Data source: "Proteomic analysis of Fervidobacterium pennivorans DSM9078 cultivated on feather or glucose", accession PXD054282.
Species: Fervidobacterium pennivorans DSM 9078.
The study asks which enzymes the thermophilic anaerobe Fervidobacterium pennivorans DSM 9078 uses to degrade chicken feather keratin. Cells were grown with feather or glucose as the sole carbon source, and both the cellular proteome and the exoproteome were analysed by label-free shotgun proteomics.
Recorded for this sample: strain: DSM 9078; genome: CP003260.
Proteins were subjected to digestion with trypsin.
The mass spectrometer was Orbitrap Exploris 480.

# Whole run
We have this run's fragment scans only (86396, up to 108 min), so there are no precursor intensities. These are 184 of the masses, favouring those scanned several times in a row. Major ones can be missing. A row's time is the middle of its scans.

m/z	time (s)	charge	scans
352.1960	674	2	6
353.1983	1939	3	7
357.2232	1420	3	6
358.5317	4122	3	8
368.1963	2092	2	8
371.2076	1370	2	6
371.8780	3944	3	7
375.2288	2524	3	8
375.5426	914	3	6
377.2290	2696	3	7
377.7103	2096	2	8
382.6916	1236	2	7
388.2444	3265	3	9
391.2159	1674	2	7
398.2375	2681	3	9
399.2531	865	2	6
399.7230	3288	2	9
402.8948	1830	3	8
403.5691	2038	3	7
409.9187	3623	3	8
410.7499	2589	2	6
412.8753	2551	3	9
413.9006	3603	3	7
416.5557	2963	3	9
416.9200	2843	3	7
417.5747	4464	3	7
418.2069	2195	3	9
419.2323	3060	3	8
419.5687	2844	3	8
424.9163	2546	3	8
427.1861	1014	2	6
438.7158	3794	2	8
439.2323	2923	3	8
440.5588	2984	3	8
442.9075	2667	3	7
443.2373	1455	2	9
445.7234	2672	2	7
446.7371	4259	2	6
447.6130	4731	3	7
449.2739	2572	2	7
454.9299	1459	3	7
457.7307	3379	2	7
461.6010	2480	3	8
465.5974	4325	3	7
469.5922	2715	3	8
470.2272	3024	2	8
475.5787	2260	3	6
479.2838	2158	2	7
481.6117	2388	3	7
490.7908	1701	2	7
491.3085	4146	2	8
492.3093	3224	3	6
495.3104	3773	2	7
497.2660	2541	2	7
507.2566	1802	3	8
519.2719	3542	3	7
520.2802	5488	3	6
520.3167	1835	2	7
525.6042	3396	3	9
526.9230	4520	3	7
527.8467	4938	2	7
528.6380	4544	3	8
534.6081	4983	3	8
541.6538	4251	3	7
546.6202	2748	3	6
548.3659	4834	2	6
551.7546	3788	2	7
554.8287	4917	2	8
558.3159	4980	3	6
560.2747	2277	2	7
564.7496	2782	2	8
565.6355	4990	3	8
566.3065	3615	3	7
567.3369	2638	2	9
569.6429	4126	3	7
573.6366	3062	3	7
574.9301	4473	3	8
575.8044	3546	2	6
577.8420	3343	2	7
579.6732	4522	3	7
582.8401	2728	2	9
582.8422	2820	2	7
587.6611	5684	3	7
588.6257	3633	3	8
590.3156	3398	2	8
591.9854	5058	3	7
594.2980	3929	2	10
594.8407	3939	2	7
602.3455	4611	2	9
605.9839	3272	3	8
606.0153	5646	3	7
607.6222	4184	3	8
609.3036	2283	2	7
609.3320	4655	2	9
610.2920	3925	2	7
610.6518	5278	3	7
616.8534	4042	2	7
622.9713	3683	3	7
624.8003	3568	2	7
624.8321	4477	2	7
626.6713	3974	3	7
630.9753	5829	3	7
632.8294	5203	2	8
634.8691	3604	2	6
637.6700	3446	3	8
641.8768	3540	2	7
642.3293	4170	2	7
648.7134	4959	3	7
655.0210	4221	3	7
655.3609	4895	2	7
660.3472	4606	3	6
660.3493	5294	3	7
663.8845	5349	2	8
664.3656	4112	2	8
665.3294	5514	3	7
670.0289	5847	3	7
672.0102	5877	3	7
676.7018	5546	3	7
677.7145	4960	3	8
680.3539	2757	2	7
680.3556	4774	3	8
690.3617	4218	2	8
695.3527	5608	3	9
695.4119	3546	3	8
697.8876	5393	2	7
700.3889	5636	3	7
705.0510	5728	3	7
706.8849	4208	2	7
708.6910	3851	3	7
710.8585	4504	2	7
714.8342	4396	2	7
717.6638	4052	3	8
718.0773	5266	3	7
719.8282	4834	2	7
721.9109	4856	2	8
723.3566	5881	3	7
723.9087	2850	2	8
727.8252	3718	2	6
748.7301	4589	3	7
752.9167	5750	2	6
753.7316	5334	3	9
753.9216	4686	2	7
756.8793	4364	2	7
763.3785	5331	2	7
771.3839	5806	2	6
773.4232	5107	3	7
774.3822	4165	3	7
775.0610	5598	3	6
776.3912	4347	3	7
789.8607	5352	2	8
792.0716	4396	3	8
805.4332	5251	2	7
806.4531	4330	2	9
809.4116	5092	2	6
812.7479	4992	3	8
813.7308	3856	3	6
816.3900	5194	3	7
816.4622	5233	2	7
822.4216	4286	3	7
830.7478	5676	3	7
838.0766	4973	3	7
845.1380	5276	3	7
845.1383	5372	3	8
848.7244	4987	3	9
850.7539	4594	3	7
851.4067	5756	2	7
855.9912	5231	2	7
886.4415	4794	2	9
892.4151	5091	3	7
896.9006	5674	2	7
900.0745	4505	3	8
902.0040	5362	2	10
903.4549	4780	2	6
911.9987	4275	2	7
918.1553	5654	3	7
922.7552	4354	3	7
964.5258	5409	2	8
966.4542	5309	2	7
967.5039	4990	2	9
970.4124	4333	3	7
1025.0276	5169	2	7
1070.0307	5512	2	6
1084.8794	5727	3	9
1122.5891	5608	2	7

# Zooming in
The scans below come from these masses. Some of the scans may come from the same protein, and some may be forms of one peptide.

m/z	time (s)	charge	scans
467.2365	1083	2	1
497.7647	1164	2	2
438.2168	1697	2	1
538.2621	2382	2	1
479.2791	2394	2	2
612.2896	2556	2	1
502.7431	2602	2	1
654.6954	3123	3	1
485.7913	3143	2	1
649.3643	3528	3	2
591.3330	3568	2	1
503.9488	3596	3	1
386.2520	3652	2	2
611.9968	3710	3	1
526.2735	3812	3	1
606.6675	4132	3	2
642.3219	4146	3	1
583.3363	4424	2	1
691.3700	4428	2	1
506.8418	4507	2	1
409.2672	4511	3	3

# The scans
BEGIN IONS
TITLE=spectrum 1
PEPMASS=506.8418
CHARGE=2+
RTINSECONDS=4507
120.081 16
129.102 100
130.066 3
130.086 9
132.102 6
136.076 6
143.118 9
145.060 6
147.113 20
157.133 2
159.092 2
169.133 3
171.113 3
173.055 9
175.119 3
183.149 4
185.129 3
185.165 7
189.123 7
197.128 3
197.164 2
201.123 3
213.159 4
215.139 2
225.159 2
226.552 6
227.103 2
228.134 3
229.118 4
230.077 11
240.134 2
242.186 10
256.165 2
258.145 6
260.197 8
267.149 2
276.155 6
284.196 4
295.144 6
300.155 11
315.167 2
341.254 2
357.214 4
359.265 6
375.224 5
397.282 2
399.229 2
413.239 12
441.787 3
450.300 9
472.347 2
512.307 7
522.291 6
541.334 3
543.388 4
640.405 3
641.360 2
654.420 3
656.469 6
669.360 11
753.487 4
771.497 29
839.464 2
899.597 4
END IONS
Peptide matches: {"LKDIAIVLK": "99%"}
From: Cell division protein FtsA (Ferpe_0379, H9UAH6)
Annotated peaks: y1-H2O+ at 129.10, y1-NH3+ at 130.09, y1+ at 147.11, b2-NH3+ at 225.16, b2+ at 242.19, y2+ at 260.20, int(AIV) at 284.20, int(DIA) at 300.16, y3-H2O+ at 341.25, b3+ at 357.21, y3+ at 359.27, int(IAIV) at 397.28, int(DIAI) at 413.24, y8-NH3++ at 441.79, y8++ at 450.30, y4+ at 472.35, b5+ at 541.33, y5+ at 543.39, b6+ at 654.42, y6+ at 656.47, b7+ at 753.49, y7+ at 771.50, y8+ at 899.60

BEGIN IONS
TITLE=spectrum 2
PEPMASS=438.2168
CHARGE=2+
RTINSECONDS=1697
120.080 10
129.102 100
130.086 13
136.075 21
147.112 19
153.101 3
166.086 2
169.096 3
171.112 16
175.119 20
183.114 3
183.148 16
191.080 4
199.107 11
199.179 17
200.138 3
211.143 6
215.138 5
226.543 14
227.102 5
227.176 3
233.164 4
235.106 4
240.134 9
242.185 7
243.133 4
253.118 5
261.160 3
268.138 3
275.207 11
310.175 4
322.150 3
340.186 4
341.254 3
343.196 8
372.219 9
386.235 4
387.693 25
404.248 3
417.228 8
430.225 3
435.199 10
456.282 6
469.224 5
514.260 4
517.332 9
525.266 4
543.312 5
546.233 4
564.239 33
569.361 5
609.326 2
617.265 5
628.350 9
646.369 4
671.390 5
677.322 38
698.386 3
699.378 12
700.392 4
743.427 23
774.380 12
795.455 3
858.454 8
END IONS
Peptide matches: {"TPLEMER": "99%"}
From: Cell division protein FtsA (Ferpe_0379, H9UAH6)
Annotated peaks: a2+ at 171.11, y1+ at 175.12, b2+ at 199.11, int(PLE) at 340.19, y6++ at 387.69, y3+ at 435.20, y4-H2O+ at 546.23, y4+ at 564.24, y5+ at 677.32, y6+ at 774.38

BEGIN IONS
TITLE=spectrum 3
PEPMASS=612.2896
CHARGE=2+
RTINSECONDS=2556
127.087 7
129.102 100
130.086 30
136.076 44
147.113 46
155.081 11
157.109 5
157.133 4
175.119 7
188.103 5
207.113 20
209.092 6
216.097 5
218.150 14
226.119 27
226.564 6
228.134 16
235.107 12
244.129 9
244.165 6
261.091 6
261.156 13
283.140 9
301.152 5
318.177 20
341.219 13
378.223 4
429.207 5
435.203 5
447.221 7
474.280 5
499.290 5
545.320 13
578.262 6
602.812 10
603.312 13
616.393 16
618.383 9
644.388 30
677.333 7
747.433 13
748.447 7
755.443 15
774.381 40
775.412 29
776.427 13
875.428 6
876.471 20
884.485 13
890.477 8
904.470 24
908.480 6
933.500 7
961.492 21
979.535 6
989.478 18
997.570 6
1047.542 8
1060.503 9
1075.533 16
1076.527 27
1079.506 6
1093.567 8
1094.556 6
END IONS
Compared with scan 2, this peptide measures about 348.15 Da heavier. The peaks in common include scan 2's y1+, y3+, y5+ and y6+.
Peptide matches: {"YANTPLEMER": "95%"}
From: Cell division protein FtsA (Ferpe_0379, H9UAH6)
Annotated peaks: immonium Y at 136.08, y1-H2O+ at 157.11, y1+ at 175.12, a2+ at 207.11, b2+ at 235.11, y7-H2O++ at 429.21, y3+ at 435.20, y5+ at 677.33, y6+ at 774.38, y7+ at 875.43, y8+ at 989.48, y9+ at 1060.50

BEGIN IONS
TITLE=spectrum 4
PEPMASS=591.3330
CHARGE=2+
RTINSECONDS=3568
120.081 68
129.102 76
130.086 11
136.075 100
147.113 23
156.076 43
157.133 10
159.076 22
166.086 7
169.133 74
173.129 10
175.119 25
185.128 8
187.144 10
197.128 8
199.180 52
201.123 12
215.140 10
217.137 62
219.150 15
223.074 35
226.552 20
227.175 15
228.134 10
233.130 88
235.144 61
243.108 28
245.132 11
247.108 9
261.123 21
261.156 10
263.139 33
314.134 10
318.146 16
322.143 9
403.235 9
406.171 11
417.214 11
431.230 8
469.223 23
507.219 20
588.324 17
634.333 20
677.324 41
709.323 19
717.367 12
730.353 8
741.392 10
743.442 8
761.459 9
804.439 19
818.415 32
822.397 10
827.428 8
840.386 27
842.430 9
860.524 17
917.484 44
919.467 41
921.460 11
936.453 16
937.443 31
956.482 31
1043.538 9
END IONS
Peptide matches: {"KIAAIYTVVM[Oxidation]G": "40%", "something unlisted": "60%"}
From: Cell division protein FtsA (Ferpe_0379, H9UAH6), if the peptide is right
Annotated peaks: immonium Y at 136.08, y2-CH4SO+ at 159.08, y2+ at 223.07, y3+ at 322.14, b7-H2O+ at 743.44, b7+ at 761.46, b8+ at 860.52

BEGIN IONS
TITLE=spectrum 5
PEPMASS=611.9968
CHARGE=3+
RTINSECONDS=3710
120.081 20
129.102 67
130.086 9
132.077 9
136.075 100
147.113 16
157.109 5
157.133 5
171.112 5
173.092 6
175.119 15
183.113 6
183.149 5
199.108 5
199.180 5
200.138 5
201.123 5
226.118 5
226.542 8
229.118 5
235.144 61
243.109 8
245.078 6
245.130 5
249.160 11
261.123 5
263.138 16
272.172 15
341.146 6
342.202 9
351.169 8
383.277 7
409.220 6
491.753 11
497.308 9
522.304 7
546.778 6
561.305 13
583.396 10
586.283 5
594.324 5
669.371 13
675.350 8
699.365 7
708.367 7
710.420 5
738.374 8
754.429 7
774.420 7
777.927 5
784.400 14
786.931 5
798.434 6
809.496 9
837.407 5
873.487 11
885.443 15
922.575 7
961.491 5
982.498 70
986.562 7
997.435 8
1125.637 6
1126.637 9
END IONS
Peptide matches: {"YVLDDNKIVVNPIGM[Oxidation]K": "99%"}
From: Cell division protein FtsA (Ferpe_0379, H9UAH6)
Annotated peaks: y1-H2O+ at 129.10, y1-NH3+ at 130.09, immonium Y at 136.08, y1+ at 147.11, a2+ at 235.14, b2-H2O+ at 245.13, b2+ at 263.14, y3+ at 351.17, y5-CH4SO+ at 497.31, y5+ at 561.31, y6+ at 675.35, y7-CH4SO+ at 710.42, y7+ at 774.42, y8+ at 873.49, y9-CH4SO+ at 922.58, b8+ at 961.49, y9+ at 986.56
Probably co-isolated: GGQPTDFLAYR [z=2] - y1+ at 175.12, b3+ at 243.11, y3+ at 409.22, y4+ at 522.30, y5+ at 669.37, y6+ at 784.40, y7+ at 885.44, y8+ at 982.50

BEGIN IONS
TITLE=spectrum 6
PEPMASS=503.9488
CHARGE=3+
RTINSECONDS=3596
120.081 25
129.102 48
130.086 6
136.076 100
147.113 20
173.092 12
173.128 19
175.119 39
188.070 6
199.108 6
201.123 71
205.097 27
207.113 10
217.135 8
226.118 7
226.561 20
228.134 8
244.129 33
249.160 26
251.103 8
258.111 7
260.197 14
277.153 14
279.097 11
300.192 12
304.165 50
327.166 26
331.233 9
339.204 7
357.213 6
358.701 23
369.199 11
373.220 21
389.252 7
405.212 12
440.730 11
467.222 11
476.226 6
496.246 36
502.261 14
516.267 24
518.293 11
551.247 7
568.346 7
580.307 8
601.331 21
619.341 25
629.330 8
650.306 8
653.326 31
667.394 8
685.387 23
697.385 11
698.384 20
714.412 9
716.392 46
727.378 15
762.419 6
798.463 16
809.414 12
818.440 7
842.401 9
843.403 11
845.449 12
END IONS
Peptide matches: {"KIAAIYTVVMGSEK": "40%", "something unlisted": "60%"}
From: Cell division protein FtsA (Ferpe_0379, H9UAH6), if the peptide is right
Annotated peaks: y1-H2O+ at 129.10, y1-NH3+ at 130.09, immonium Y at 136.08, y1+ at 147.11, y3-H2O++ at 173.09, y5+ at 551.25, y6+ at 650.31
Probably co-isolated: KTPQLVMLVEPTR [z=3] - y1+ at 175.12, y3+ at 373.22, y4+ at 502.26, b5+ at 568.35, y5+ at 601.33, y6+ at 714.41, y7+ at 845.45

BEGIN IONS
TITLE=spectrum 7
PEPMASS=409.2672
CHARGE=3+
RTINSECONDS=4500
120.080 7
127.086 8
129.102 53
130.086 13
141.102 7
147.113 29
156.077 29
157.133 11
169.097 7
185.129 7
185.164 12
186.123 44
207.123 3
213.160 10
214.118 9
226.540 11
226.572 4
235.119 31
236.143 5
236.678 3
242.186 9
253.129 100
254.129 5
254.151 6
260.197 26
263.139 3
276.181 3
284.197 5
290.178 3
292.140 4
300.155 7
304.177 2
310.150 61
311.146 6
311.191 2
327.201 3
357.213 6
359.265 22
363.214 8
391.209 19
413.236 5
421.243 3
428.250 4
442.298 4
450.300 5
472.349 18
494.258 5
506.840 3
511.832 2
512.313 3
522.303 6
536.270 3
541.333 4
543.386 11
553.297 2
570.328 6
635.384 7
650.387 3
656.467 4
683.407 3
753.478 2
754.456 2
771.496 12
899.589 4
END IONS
Against scan 1, this peptide measures about 213.11 Da heavier. Recurring here: that scan's y2+, y3+, y4+, y5+, y6+, y7+, y8+ and y8++. Moved by the same mass: that scan's b3+ to 570.33 (b5+ here).
Peptide matches: {"NVLKDIAIVLK": "99%"}
From: Cell division protein FtsA (Ferpe_0379, H9UAH6)
Annotated peaks: y1-H2O+ at 129.10, y1-NH3+ at 130.09, y1+ at 147.11, a2+ at 186.12, b2+ at 214.12, y4++ at 236.68, y2-H2O+ at 242.19, y2+ at 260.20, int(AIV) at 284.20, int(DIA) at 300.16, b3+ at 327.20, int(LKD) at 357.21, y3+ at 359.27, int(DIAI) at 413.24, int(KDIA) at 428.25, y8++ at 450.30, y4+ at 472.35, y9++ at 506.84, y5+ at 543.39, b5-NH3+ at 553.30, b5+ at 570.33, y6+ at 656.47, b6+ at 683.41, y7-H2O+ at 753.48, y7+ at 771.50, y8+ at 899.59

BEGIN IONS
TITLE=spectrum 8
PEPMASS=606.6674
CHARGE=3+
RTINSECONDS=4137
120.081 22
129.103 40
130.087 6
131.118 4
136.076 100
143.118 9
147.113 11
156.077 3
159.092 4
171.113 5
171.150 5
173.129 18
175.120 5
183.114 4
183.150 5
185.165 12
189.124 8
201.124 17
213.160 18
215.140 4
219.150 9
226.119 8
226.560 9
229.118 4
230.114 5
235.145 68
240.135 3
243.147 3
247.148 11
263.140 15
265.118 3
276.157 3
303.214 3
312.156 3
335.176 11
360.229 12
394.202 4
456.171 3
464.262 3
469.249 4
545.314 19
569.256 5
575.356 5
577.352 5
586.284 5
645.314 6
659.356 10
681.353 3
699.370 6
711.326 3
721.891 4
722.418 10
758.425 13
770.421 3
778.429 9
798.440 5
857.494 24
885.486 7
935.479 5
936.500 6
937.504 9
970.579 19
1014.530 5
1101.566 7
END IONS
Compared with scan 5, this peptide measures about 15.99 Da lighter. Shared peaks include scan 5's b2+ and y1+. Shifted by that mass: that scan's y3+ to 335.18, y5+ to 545.31, y6+ to 659.36, y7+ to 758.43, y8+ to 857.49.
Peptide matches: {"YVLDDNKIVVNPIGMK": "99%"}
From: Cell division protein FtsA (Ferpe_0379, H9UAH6)
Annotated peaks: y1-H2O+ at 129.10, y1-NH3+ at 130.09, immonium Y at 136.08, int(IG-CO) at 143.12, y1+ at 147.11, int(IG) at 171.11, int(VL-CO) at 185.17, int(LD-CO) at 201.12, int(VL) at 213.16, int(LD) at 229.12, a2+ at 235.15, int(NK) at 243.15, b2+ at 263.14, y3+ at 335.18, y5+ at 545.31, y6+ at 659.36, y13++ at 721.89, y7+ at 758.43, y14++ at 778.43, y8+ at 857.49, y9+ at 970.58

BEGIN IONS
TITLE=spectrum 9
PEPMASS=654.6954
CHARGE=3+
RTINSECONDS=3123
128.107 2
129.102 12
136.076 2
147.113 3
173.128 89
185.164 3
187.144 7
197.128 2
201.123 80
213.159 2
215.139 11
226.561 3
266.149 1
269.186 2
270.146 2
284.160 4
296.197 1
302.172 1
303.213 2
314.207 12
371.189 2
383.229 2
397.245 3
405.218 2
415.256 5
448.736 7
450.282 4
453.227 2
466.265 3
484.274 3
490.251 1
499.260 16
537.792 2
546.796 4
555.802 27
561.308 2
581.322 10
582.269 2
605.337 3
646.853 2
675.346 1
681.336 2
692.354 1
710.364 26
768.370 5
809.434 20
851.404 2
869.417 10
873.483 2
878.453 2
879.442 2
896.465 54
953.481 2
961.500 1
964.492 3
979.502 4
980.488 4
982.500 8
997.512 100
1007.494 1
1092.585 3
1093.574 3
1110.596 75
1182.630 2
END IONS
Against scan 5, this peptide measures about 128.10 Da heavier. Recurring here: that scan's y1+, y5+, y6+ and y8+.
Peptide matches: {"KYVLDDNKIVVNPIGM[Oxidation]K": "90%"}
From: Cell division protein FtsA (Ferpe_0379, H9UAH6)
Annotated peaks: y1-H2O+ at 129.10, immonium Y at 136.08, y1+ at 147.11, y5+ at 561.31, y6+ at 675.35, y8+ at 873.48

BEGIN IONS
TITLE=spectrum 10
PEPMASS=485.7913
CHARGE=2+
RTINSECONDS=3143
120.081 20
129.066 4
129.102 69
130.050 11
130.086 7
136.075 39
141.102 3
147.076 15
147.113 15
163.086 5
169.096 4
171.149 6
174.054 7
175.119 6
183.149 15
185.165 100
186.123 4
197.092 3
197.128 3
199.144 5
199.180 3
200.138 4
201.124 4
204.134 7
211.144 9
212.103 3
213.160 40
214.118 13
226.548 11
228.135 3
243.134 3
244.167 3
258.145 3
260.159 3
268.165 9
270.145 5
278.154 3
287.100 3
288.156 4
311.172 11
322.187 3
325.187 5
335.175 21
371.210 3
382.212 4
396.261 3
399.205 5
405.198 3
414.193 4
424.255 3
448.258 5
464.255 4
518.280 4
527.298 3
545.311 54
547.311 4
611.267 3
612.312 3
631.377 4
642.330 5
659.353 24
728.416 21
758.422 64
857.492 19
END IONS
Against scan 8, the neutral mass is about 847.41 Da lighter. The peaks in common include that scan's y1+, y3+, y5+, y6+, y7+ and y8+.
Peptide matches: {"IVVNPIGMK": "99%"}
From: Cell division protein FtsA (Ferpe_0379, H9UAH6)
Annotated peaks: y1-H2O+ at 129.10, y1-NH3+ at 130.09, y1+ at 147.11, int(VV-CO) at 171.15, int(PI-CO) at 183.15, a2+ at 185.17, int(VN-CO) at 186.12, int(VV) at 199.14, int(PI) at 211.14, int(NP) at 212.10, b2+ at 213.16, int(VN) at 214.12, int(PIG) at 268.17, y2+ at 278.15, int(VNP) at 311.17, int(NPI) at 325.19, y3+ at 335.18, int(PIGM) at 399.21, int(VNPI) at 424.26, y4+ at 448.26, y5+ at 545.31, y6-NH3+ at 642.33, y6+ at 659.35, y7+ at 758.42, y8+ at 857.49

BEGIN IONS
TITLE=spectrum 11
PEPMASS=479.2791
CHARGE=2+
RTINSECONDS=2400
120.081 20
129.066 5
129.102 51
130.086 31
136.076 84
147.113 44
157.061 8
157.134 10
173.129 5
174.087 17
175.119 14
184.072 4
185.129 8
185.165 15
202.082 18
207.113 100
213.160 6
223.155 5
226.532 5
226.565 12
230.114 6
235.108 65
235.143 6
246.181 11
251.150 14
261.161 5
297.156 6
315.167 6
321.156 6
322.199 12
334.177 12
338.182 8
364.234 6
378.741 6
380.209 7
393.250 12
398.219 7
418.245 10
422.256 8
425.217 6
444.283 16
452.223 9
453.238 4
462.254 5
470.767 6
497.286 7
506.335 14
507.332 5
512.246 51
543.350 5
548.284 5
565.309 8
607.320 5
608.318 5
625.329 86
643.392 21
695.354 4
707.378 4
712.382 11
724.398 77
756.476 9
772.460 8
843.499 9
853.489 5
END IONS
Peptide matches: {"NSLHLFVK": "99%"}
From: Cell division protein FtsA (Ferpe_0379, H9UAH6)
Annotated peaks: immonium F at 120.08, y1-H2O+ at 129.10, y1-NH3+ at 130.09, y1+ at 147.11, a2+ at 174.09, b2-H2O+ at 184.07, b2+ at 202.08, y2+ at 246.18, b3-H2O+ at 297.16, b3+ at 315.17, y5++ at 322.20, int(LHL) at 364.23, y6++ at 378.74, y3+ at 393.25, int(HLF) at 398.22, y7++ at 422.26, b4+ at 452.22, p-NH3++ at 470.77, int(HLFV) at 497.29, y4+ at 506.34, b5-NH3+ at 548.28, b5+ at 565.31, y5+ at 643.39, b6-NH3+ at 695.35, b6+ at 712.38, y6+ at 756.48, y7+ at 843.50
Probably co-isolated: AYVLSSYR [z=2] - y1+ at 175.12, b2+ at 235.11, b3+ at 334.18, y2+ at 338.18, y3+ at 425.22, y4+ at 512.25, y5+ at 625.33, y6+ at 724.40

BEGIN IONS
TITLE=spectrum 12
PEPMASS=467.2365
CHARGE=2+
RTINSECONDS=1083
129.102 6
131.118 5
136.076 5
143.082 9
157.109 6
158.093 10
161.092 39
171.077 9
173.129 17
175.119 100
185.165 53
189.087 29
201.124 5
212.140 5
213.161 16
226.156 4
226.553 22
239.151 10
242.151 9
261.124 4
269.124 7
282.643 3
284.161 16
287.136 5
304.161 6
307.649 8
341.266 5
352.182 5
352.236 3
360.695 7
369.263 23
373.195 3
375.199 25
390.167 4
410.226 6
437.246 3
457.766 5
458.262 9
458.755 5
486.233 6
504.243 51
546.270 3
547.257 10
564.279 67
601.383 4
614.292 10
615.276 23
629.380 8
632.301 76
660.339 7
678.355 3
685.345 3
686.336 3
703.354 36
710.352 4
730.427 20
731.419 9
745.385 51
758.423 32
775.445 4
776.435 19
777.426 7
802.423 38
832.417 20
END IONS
Peptide matches: {"TSLQEAER": "99%"}
From: Cell division protein FtsA (Ferpe_0379, H9UAH6)
Annotated peaks: y1-H2O+ at 157.11, y1-NH3+ at 158.09, a2+ at 161.09, b2-H2O+ at 171.08, int(SL-CO) at 173.13, y1+ at 175.12, b2+ at 189.09, int(SL) at 201.12, int(LQ) at 242.15, b3-H2O+ at 284.16, y2-NH3+ at 287.14, y2+ at 304.16, y5-H2O++ at 307.65, y6++ at 373.20, y3+ at 375.20, y4-H2O+ at 486.23, y4+ at 504.24, y5-H2O+ at 614.29, y5-NH3+ at 615.28, y5+ at 632.30, y6+ at 745.39, y7+ at 832.42

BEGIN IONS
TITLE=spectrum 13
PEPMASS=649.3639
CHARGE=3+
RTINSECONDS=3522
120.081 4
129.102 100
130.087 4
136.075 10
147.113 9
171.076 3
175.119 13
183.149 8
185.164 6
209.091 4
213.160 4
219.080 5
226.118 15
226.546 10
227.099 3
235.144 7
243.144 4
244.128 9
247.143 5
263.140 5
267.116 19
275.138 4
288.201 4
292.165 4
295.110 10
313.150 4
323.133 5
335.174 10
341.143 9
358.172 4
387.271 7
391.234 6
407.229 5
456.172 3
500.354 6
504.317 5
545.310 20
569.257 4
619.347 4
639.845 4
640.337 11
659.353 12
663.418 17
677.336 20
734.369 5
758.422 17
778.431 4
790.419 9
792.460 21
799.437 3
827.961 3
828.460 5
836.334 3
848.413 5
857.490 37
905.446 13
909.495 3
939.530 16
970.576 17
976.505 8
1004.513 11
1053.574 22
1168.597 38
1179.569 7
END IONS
Relative to scan 9, the neutral mass is about 15.99 Da lighter. Shared peaks include that scan's y1+. Moved by the same mass: that scan's y5+ to 545.31, y6+ to 659.35, y8+ to 857.49.
Peptide matches: {"KYVLDDNKIVVNPIGMK": "99%"}
From: Cell division protein FtsA (Ferpe_0379, H9UAH6)
Annotated peaks: y1-H2O+ at 129.10, y1-NH3+ at 130.09, immonium Y at 136.08, y1+ at 147.11, b2-NH3+ at 275.14, b2+ at 292.17, y3+ at 335.17, b3+ at 391.23, b4+ at 504.32, y5+ at 545.31, b5+ at 619.35, y6+ at 659.35, b6+ at 734.37, y7+ at 758.42, y14++ at 778.43, y15++ at 827.96, y15++ isotope at 828.46, b7+ at 848.41, y8+ at 857.49, y16++ at 909.50, y9+ at 970.58, b8+ at 976.51
Probably co-isolated: KDNFEYIVLR [z=2] - y1+ at 175.12, b2+ at 244.13, y2+ at 288.20, b3+ at 358.17, y3+ at 387.27, y4+ at 500.35, y5+ at 663.42, y6+ at 792.46, y7+ at 939.53, y8+ at 1053.57, y9+ at 1168.60

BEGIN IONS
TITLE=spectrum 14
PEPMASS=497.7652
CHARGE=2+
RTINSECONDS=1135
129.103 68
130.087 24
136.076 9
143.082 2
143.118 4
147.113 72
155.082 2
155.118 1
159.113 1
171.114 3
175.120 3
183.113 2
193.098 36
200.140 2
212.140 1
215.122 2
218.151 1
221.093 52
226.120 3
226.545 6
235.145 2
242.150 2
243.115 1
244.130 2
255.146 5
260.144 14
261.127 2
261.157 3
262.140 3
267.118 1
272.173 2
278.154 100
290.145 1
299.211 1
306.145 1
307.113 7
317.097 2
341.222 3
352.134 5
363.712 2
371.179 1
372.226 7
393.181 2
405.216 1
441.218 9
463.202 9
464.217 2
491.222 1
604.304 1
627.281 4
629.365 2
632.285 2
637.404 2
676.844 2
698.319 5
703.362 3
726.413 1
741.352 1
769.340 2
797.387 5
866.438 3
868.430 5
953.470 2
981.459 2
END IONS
Peptide matches: {"KYVLDDNK": "98%"}
From: Cell division protein FtsA (Ferpe_0379, H9UAH6)
Annotated peaks: y1-H2O+ at 129.10, y1-NH3+ at 130.09, immonium Y at 136.08, y1+ at 147.11, y2-NH3+ at 244.13, y2+ at 261.16, y4+ at 491.22, y5+ at 604.30, y6+ at 703.36, y7+ at 866.44
Probably co-isolated: KAVAYAMDK [z=2] - b2+ at 200.14, y2+ at 262.14, b3+ at 299.21, y3+ at 393.18, y4+ at 464.22, y5+ at 627.28, y6+ at 698.32, y7+ at 797.39, y8+ at 868.43

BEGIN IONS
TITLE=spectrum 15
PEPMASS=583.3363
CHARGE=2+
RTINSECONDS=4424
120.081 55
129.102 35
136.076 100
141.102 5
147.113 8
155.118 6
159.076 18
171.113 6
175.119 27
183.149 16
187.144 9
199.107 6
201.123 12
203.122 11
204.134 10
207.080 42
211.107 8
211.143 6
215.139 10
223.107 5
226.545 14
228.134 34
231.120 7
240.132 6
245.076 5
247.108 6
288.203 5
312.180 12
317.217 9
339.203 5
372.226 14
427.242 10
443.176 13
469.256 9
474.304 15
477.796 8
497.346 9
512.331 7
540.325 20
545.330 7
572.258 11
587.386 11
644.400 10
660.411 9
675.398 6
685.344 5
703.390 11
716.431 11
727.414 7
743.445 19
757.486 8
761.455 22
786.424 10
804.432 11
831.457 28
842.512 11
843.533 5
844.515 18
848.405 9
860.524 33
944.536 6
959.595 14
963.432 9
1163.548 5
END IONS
Peptide matches: {"KIAAIYTVVMG": "99%"}
From: Cell division protein FtsA (Ferpe_0379, H9UAH6)
Annotated peaks: immonium Y at 136.08, y2+ at 207.08, b7-H2O++ at 372.23, b5+ at 497.35, b6+ at 660.41, b7-H2O+ at 743.45, b7+ at 761.46, b8-H2O+ at 842.51, b8+ at 860.52, b9+ at 959.60

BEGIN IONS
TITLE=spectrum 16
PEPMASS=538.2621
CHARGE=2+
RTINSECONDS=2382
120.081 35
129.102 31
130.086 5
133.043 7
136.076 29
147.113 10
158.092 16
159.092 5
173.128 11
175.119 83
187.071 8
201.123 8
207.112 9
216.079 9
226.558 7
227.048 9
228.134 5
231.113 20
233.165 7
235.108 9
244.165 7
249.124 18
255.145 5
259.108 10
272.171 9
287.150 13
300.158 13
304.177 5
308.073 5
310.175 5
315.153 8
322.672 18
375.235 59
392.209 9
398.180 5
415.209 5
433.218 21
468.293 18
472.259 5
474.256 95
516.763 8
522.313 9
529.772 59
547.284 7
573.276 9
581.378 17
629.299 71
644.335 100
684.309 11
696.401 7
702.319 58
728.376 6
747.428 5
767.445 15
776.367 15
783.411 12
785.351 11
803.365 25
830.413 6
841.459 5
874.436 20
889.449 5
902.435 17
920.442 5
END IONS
Peptide matches: {"ADLFPNNER": "95%"}
From: Cell division protein FtsA (Ferpe_0379, H9UAH6)
Annotated peaks: immonium F at 120.08, y1-NH3+ at 158.09, y1+ at 175.12, b2+ at 187.07, b3+ at 300.16, y5++ at 315.15, y5+ at 629.30, y6+ at 776.37, y7+ at 889.45

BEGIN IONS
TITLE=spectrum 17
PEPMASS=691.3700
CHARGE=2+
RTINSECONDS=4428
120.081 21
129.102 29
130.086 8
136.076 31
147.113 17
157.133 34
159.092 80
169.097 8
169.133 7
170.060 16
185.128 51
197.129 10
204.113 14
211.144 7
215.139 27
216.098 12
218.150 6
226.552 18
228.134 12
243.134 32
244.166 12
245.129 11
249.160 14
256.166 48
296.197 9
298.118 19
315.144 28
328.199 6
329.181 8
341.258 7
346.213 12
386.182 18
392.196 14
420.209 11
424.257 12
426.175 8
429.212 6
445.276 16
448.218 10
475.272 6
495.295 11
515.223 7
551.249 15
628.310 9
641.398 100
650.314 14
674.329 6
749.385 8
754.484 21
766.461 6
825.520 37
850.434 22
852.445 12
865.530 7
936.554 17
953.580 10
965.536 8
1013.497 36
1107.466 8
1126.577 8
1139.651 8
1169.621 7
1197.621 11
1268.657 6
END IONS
Peptide matches: {"IAAIYTVVMGSEK": "99%"}
From: Cell division protein FtsA (Ferpe_0379, H9UAH6)
Annotated peaks: y1-H2O+ at 129.10, y1-NH3+ at 130.09, immonium Y at 136.08, y1+ at 147.11, a2+ at 157.13, b2+ at 185.13, b3+ at 256.17, y4+ at 420.21, y5+ at 551.25, y6+ at 650.31, y7+ at 749.39, y8+ at 850.43, y9+ at 1013.50, y10+ at 1126.58, y11+ at 1197.62, y12+ at 1268.66
Probably co-isolated: IEWQAIPVVQAK [z=2] - y2+ at 218.15, b2+ at 243.13, b3+ at 429.21, y4+ at 445.28, b5+ at 628.31, y6+ at 641.40, y7+ at 754.48, y8+ at 825.52, y9+ at 953.58, y10+ at 1139.65

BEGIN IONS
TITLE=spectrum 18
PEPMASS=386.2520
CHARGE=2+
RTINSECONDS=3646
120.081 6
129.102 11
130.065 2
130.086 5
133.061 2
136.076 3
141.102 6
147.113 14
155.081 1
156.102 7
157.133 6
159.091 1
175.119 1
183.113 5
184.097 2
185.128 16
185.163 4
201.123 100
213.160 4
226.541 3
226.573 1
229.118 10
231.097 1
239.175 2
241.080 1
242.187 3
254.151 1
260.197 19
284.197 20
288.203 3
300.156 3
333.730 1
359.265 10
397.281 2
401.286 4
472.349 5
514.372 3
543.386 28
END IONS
Relative to scan 1, this peptide measures about 241.18 Da lighter. The peaks in common include that scan's y1+, y2+, y3+, y4+ and y5+. Moved by the same mass: scan 1's b5+ to 300.16 (b3+ here).
Peptide matches: {"DIAIVLK": "99%"}
From: Cell division protein FtsA (Ferpe_0379, H9UAH6)
Annotated peaks: y1-H2O+ at 129.10, y1-NH3+ at 130.09, y1+ at 147.11, int(IA-CO) at 157.13, int(IA) at 185.13, int(IV-CO) at 185.16, a2+ at 201.12, int(IV) at 213.16, b2+ at 229.12, y2-H2O+ at 242.19, y2+ at 260.20, int(AIV) at 284.20, b3+ at 300.16, y3+ at 359.27, int(IAIV) at 397.28, y4+ at 472.35, y5+ at 543.39

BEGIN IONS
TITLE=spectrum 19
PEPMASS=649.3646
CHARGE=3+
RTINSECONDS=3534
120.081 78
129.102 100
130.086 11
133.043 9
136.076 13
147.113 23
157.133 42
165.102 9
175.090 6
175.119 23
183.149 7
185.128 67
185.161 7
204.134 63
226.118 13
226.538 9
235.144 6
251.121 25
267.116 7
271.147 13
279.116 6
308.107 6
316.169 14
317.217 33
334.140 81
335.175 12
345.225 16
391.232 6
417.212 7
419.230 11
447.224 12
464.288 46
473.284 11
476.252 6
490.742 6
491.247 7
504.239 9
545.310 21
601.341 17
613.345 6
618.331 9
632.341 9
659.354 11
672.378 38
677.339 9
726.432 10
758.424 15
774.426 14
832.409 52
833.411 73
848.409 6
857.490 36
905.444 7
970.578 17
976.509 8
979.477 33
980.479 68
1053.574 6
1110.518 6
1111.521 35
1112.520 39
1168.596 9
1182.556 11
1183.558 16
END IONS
Same precursor as scan 13 and at about the same time. Recurring here: that scan's b8+, y1+, y3+, y5+, y6+, y7+, y8+ and y9+.
Peptide matches: {"KYVLDDNKIVVNPIGMK": "90%"}
From: Cell division protein FtsA (Ferpe_0379, H9UAH6)
Annotated peaks: y1-H2O+ at 129.10, y1-NH3+ at 130.09, immonium Y at 136.08, y1+ at 147.11, y3+ at 335.18, b3+ at 391.23, y5+ at 545.31, b5-H2O+ at 601.34, y6+ at 659.35, y7+ at 758.42, b7+ at 848.41, y8+ at 857.49, y9+ at 970.58, b8+ at 976.51
Probably co-isolated: LAMFC[Carbamidomethyl]AQQGLR [z=2] - y1+ at 175.12, b2+ at 185.13, b3+ at 316.17, y3+ at 345.23, y4+ at 473.28, y6+ at 672.38, y7+ at 832.41, y8+ at 979.48, y9+ at 1110.52

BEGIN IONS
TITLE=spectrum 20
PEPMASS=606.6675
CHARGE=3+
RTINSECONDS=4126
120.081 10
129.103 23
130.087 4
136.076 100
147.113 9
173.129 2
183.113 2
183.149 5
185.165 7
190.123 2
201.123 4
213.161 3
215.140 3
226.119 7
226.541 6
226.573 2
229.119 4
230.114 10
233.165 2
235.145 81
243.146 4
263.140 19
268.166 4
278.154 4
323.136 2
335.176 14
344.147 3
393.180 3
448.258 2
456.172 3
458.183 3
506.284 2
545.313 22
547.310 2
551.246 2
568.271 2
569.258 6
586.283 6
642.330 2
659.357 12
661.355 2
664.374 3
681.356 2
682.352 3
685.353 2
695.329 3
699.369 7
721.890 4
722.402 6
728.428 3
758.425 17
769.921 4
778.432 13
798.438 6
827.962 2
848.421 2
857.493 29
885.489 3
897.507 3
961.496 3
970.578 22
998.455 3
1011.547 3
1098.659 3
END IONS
Same precursor as scan 8 and at about the same time. Shared peaks include scan 8's y3+, y5+, y6+, y7+, y8+, y9+, y13++ and y14++.
Peptide matches: {"YVLDDNKIVVNPIGMK": "99%"}
From: Cell division protein FtsA (Ferpe_0379, H9UAH6)
Annotated peaks: y1-H2O+ at 129.10, y1-NH3+ at 130.09, immonium Y at 136.08, y1+ at 147.11, int(VL-CO) at 185.17, int(LD-CO) at 201.12, int(VL) at 213.16, int(LD) at 229.12, a2+ at 235.15, int(NK) at 243.15, b2+ at 263.14, int(PIG) at 268.17, y2+ at 278.15, y3+ at 335.18, int(LDD) at 344.15, y4+ at 448.26, y5+ at 545.31, y6-NH3+ at 642.33, y6+ at 659.36, y12++ at 664.37, y13++ at 721.89, y7+ at 758.43, y14-NH3++ at 769.92, y14++ at 778.43, y15++ at 827.96, b7+ at 848.42, y8+ at 857.49, b8+ at 961.50, y9+ at 970.58

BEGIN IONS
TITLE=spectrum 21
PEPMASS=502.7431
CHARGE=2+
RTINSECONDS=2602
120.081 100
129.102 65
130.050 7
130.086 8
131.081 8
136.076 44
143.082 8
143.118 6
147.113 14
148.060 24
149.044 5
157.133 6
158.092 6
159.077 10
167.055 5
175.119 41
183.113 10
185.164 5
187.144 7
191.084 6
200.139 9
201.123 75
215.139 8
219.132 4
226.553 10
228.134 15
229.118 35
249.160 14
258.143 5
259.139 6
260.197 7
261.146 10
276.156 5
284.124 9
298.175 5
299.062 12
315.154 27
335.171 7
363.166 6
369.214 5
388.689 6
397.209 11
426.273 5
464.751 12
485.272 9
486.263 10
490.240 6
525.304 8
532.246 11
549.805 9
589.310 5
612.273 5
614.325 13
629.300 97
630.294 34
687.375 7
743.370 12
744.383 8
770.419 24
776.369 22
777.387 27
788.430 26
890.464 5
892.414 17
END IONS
Compared with scan 16, the neutral mass is about 71.04 Da lighter. Recurring here: scan 16's y1+, y5+, y5++ and y6+. Moved by the same mass: scan 16's b3+ to 229.12 (b2+ here).
Peptide matches: {"DLFPNNER": "95%"}
From: Cell division protein FtsA (Ferpe_0379, H9UAH6)
Annotated peaks: immonium F at 120.08, y1-NH3+ at 158.09, y1+ at 175.12, a2+ at 201.12, b2+ at 229.12, y5++ at 315.15, y6++ at 388.69, y4+ at 532.25, y5-NH3+ at 612.27, y5+ at 629.30, y6+ at 776.37

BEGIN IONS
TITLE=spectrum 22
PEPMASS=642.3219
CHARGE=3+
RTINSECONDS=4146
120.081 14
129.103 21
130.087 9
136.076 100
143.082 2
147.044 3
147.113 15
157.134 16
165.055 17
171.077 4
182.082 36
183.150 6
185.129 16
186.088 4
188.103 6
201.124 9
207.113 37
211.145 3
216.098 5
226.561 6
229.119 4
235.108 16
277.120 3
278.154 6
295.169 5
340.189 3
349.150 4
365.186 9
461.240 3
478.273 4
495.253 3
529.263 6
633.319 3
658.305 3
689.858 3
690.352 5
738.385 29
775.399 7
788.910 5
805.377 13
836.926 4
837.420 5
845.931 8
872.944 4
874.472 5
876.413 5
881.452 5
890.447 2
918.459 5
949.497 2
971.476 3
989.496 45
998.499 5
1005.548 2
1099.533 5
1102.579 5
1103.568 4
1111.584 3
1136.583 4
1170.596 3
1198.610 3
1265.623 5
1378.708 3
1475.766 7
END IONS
Compared with scan 3, this peptide measures about 701.38 Da heavier. Recurring here: that scan's b2+. Moved by the same mass: scan 3's y3+ to 1136.58 (y9+ here), y5+ to 1378.71 (y11+ here), y6+ to 1475.77 (y12+ here).
Peptide matches: {"YANTPLEMERIEISMK": "99%"}
From: Cell division protein FtsA (Ferpe_0379, H9UAH6)
Annotated peaks: y1-H2O+ at 129.10, y1-NH3+ at 130.09, immonium Y at 136.08, y1+ at 147.11, int(PL-CO) at 183.15, int(AN) at 186.09, int(NT-CO) at 188.10, int(IS) at 201.12, a2+ at 207.11, int(PL) at 211.15, int(NT) at 216.10, b2+ at 235.11, y2+ at 278.15, int(PLE) at 340.19, b3+ at 349.15, y3+ at 365.19, y4-NH3+ at 461.24, y4+ at 478.27, y10++ at 633.32, y11++ at 689.86, y12++ at 738.39, y13++ at 788.91, y14-H2O++ at 836.93, y14-NH3++ at 837.42, y14++ at 845.93, y15-NH3++ at 872.94, y15++ at 881.45, y8+ at 1005.55, y9+ at 1136.58, y10+ at 1265.62, y11+ at 1378.71, y12+ at 1475.77

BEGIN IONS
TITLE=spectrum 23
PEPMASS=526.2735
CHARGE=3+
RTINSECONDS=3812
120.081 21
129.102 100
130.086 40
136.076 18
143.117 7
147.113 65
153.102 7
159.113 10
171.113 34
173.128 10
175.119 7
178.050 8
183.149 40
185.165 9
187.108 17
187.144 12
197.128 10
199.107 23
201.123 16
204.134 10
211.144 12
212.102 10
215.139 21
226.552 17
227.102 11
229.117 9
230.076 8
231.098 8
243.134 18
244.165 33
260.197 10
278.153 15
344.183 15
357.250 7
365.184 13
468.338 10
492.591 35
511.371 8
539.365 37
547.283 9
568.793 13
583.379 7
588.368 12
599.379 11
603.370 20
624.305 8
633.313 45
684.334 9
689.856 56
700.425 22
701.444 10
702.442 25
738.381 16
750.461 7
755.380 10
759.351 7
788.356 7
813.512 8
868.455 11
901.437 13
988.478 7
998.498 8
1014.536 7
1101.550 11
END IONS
Against scan 22, the neutral mass is about 348.15 Da lighter. Recurring here: scan 22's y1+, y2+, y3+, y10++, y11++ and y12++.
Peptide matches: {"TPLEMERIEISMK": "99%"}
From: Cell division protein FtsA (Ferpe_0379, H9UAH6)
Annotated peaks: y1-H2O+ at 129.10, y1-NH3+ at 130.09, y1+ at 147.11, a2+ at 171.11, b2+ at 199.11, y2+ at 278.15, y3+ at 365.18, y12+++ at 492.59, y9++ at 568.79, y10-H2O++ at 624.31, y10++ at 633.31, y11++ at 689.86, y12++ at 738.38

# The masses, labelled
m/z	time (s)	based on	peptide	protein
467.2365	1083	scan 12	TSLQEAER	Cell division protein FtsA (H9UAH6)
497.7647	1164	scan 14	KYVLDDNK	Cell division protein FtsA (H9UAH6)
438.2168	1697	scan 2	TPLEMER	Cell division protein FtsA (H9UAH6)
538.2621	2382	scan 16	ADLFPNNER	Cell division protein FtsA (H9UAH6)
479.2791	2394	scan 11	NSLHLFVK	Cell division protein FtsA (H9UAH6)
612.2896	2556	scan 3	YANTPLEMER	Cell division protein FtsA (H9UAH6)
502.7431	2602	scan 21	DLFPNNER	Cell division protein FtsA (H9UAH6)
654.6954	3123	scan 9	KYVLDDNKIVVNPIGM[Oxidation]K	Cell division protein FtsA (H9UAH6)
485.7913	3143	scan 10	IVVNPIGMK	Cell division protein FtsA (H9UAH6)
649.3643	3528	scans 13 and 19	KYVLDDNKIVVNPIGMK	Cell division protein FtsA (H9UAH6)
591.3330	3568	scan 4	KIAAIYTVVM[Oxidation]G (only a guess)	Cell division protein FtsA (H9UAH6), if the peptide is right
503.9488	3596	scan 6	KIAAIYTVVMGSEK (only a guess)	Cell division protein FtsA (H9UAH6), if the peptide is right
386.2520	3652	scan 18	DIAIVLK	Cell division protein FtsA (H9UAH6)
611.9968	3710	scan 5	YVLDDNKIVVNPIGM[Oxidation]K	Cell division protein FtsA (H9UAH6)
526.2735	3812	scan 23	TPLEMERIEISMK	Cell division protein FtsA (H9UAH6)
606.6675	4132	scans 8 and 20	YVLDDNKIVVNPIGMK	Cell division protein FtsA (H9UAH6)
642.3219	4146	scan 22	YANTPLEMERIEISMK	Cell division protein FtsA (H9UAH6)
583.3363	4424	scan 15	KIAAIYTVVMG	Cell division protein FtsA (H9UAH6)
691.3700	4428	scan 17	IAAIYTVVMGSEK	Cell division protein FtsA (H9UAH6)
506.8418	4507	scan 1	LKDIAIVLK	Cell division protein FtsA (H9UAH6)
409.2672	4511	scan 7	NVLKDIAIVLK	Cell division protein FtsA (H9UAH6)

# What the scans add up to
- Scans 1, 2, 3, 5, 7, 8, 9, 10, 11, 12, 13, 14, 15, 16, 17, 18, 19, 20, 21, 22 and 23: 17 peptides of Cell division protein FtsA (Ferpe_0379, H9UAH6). These scans cover residues 118-151, 154-167 and 222-256 of its 426 residues. Scans 4 and 6 may belong here too.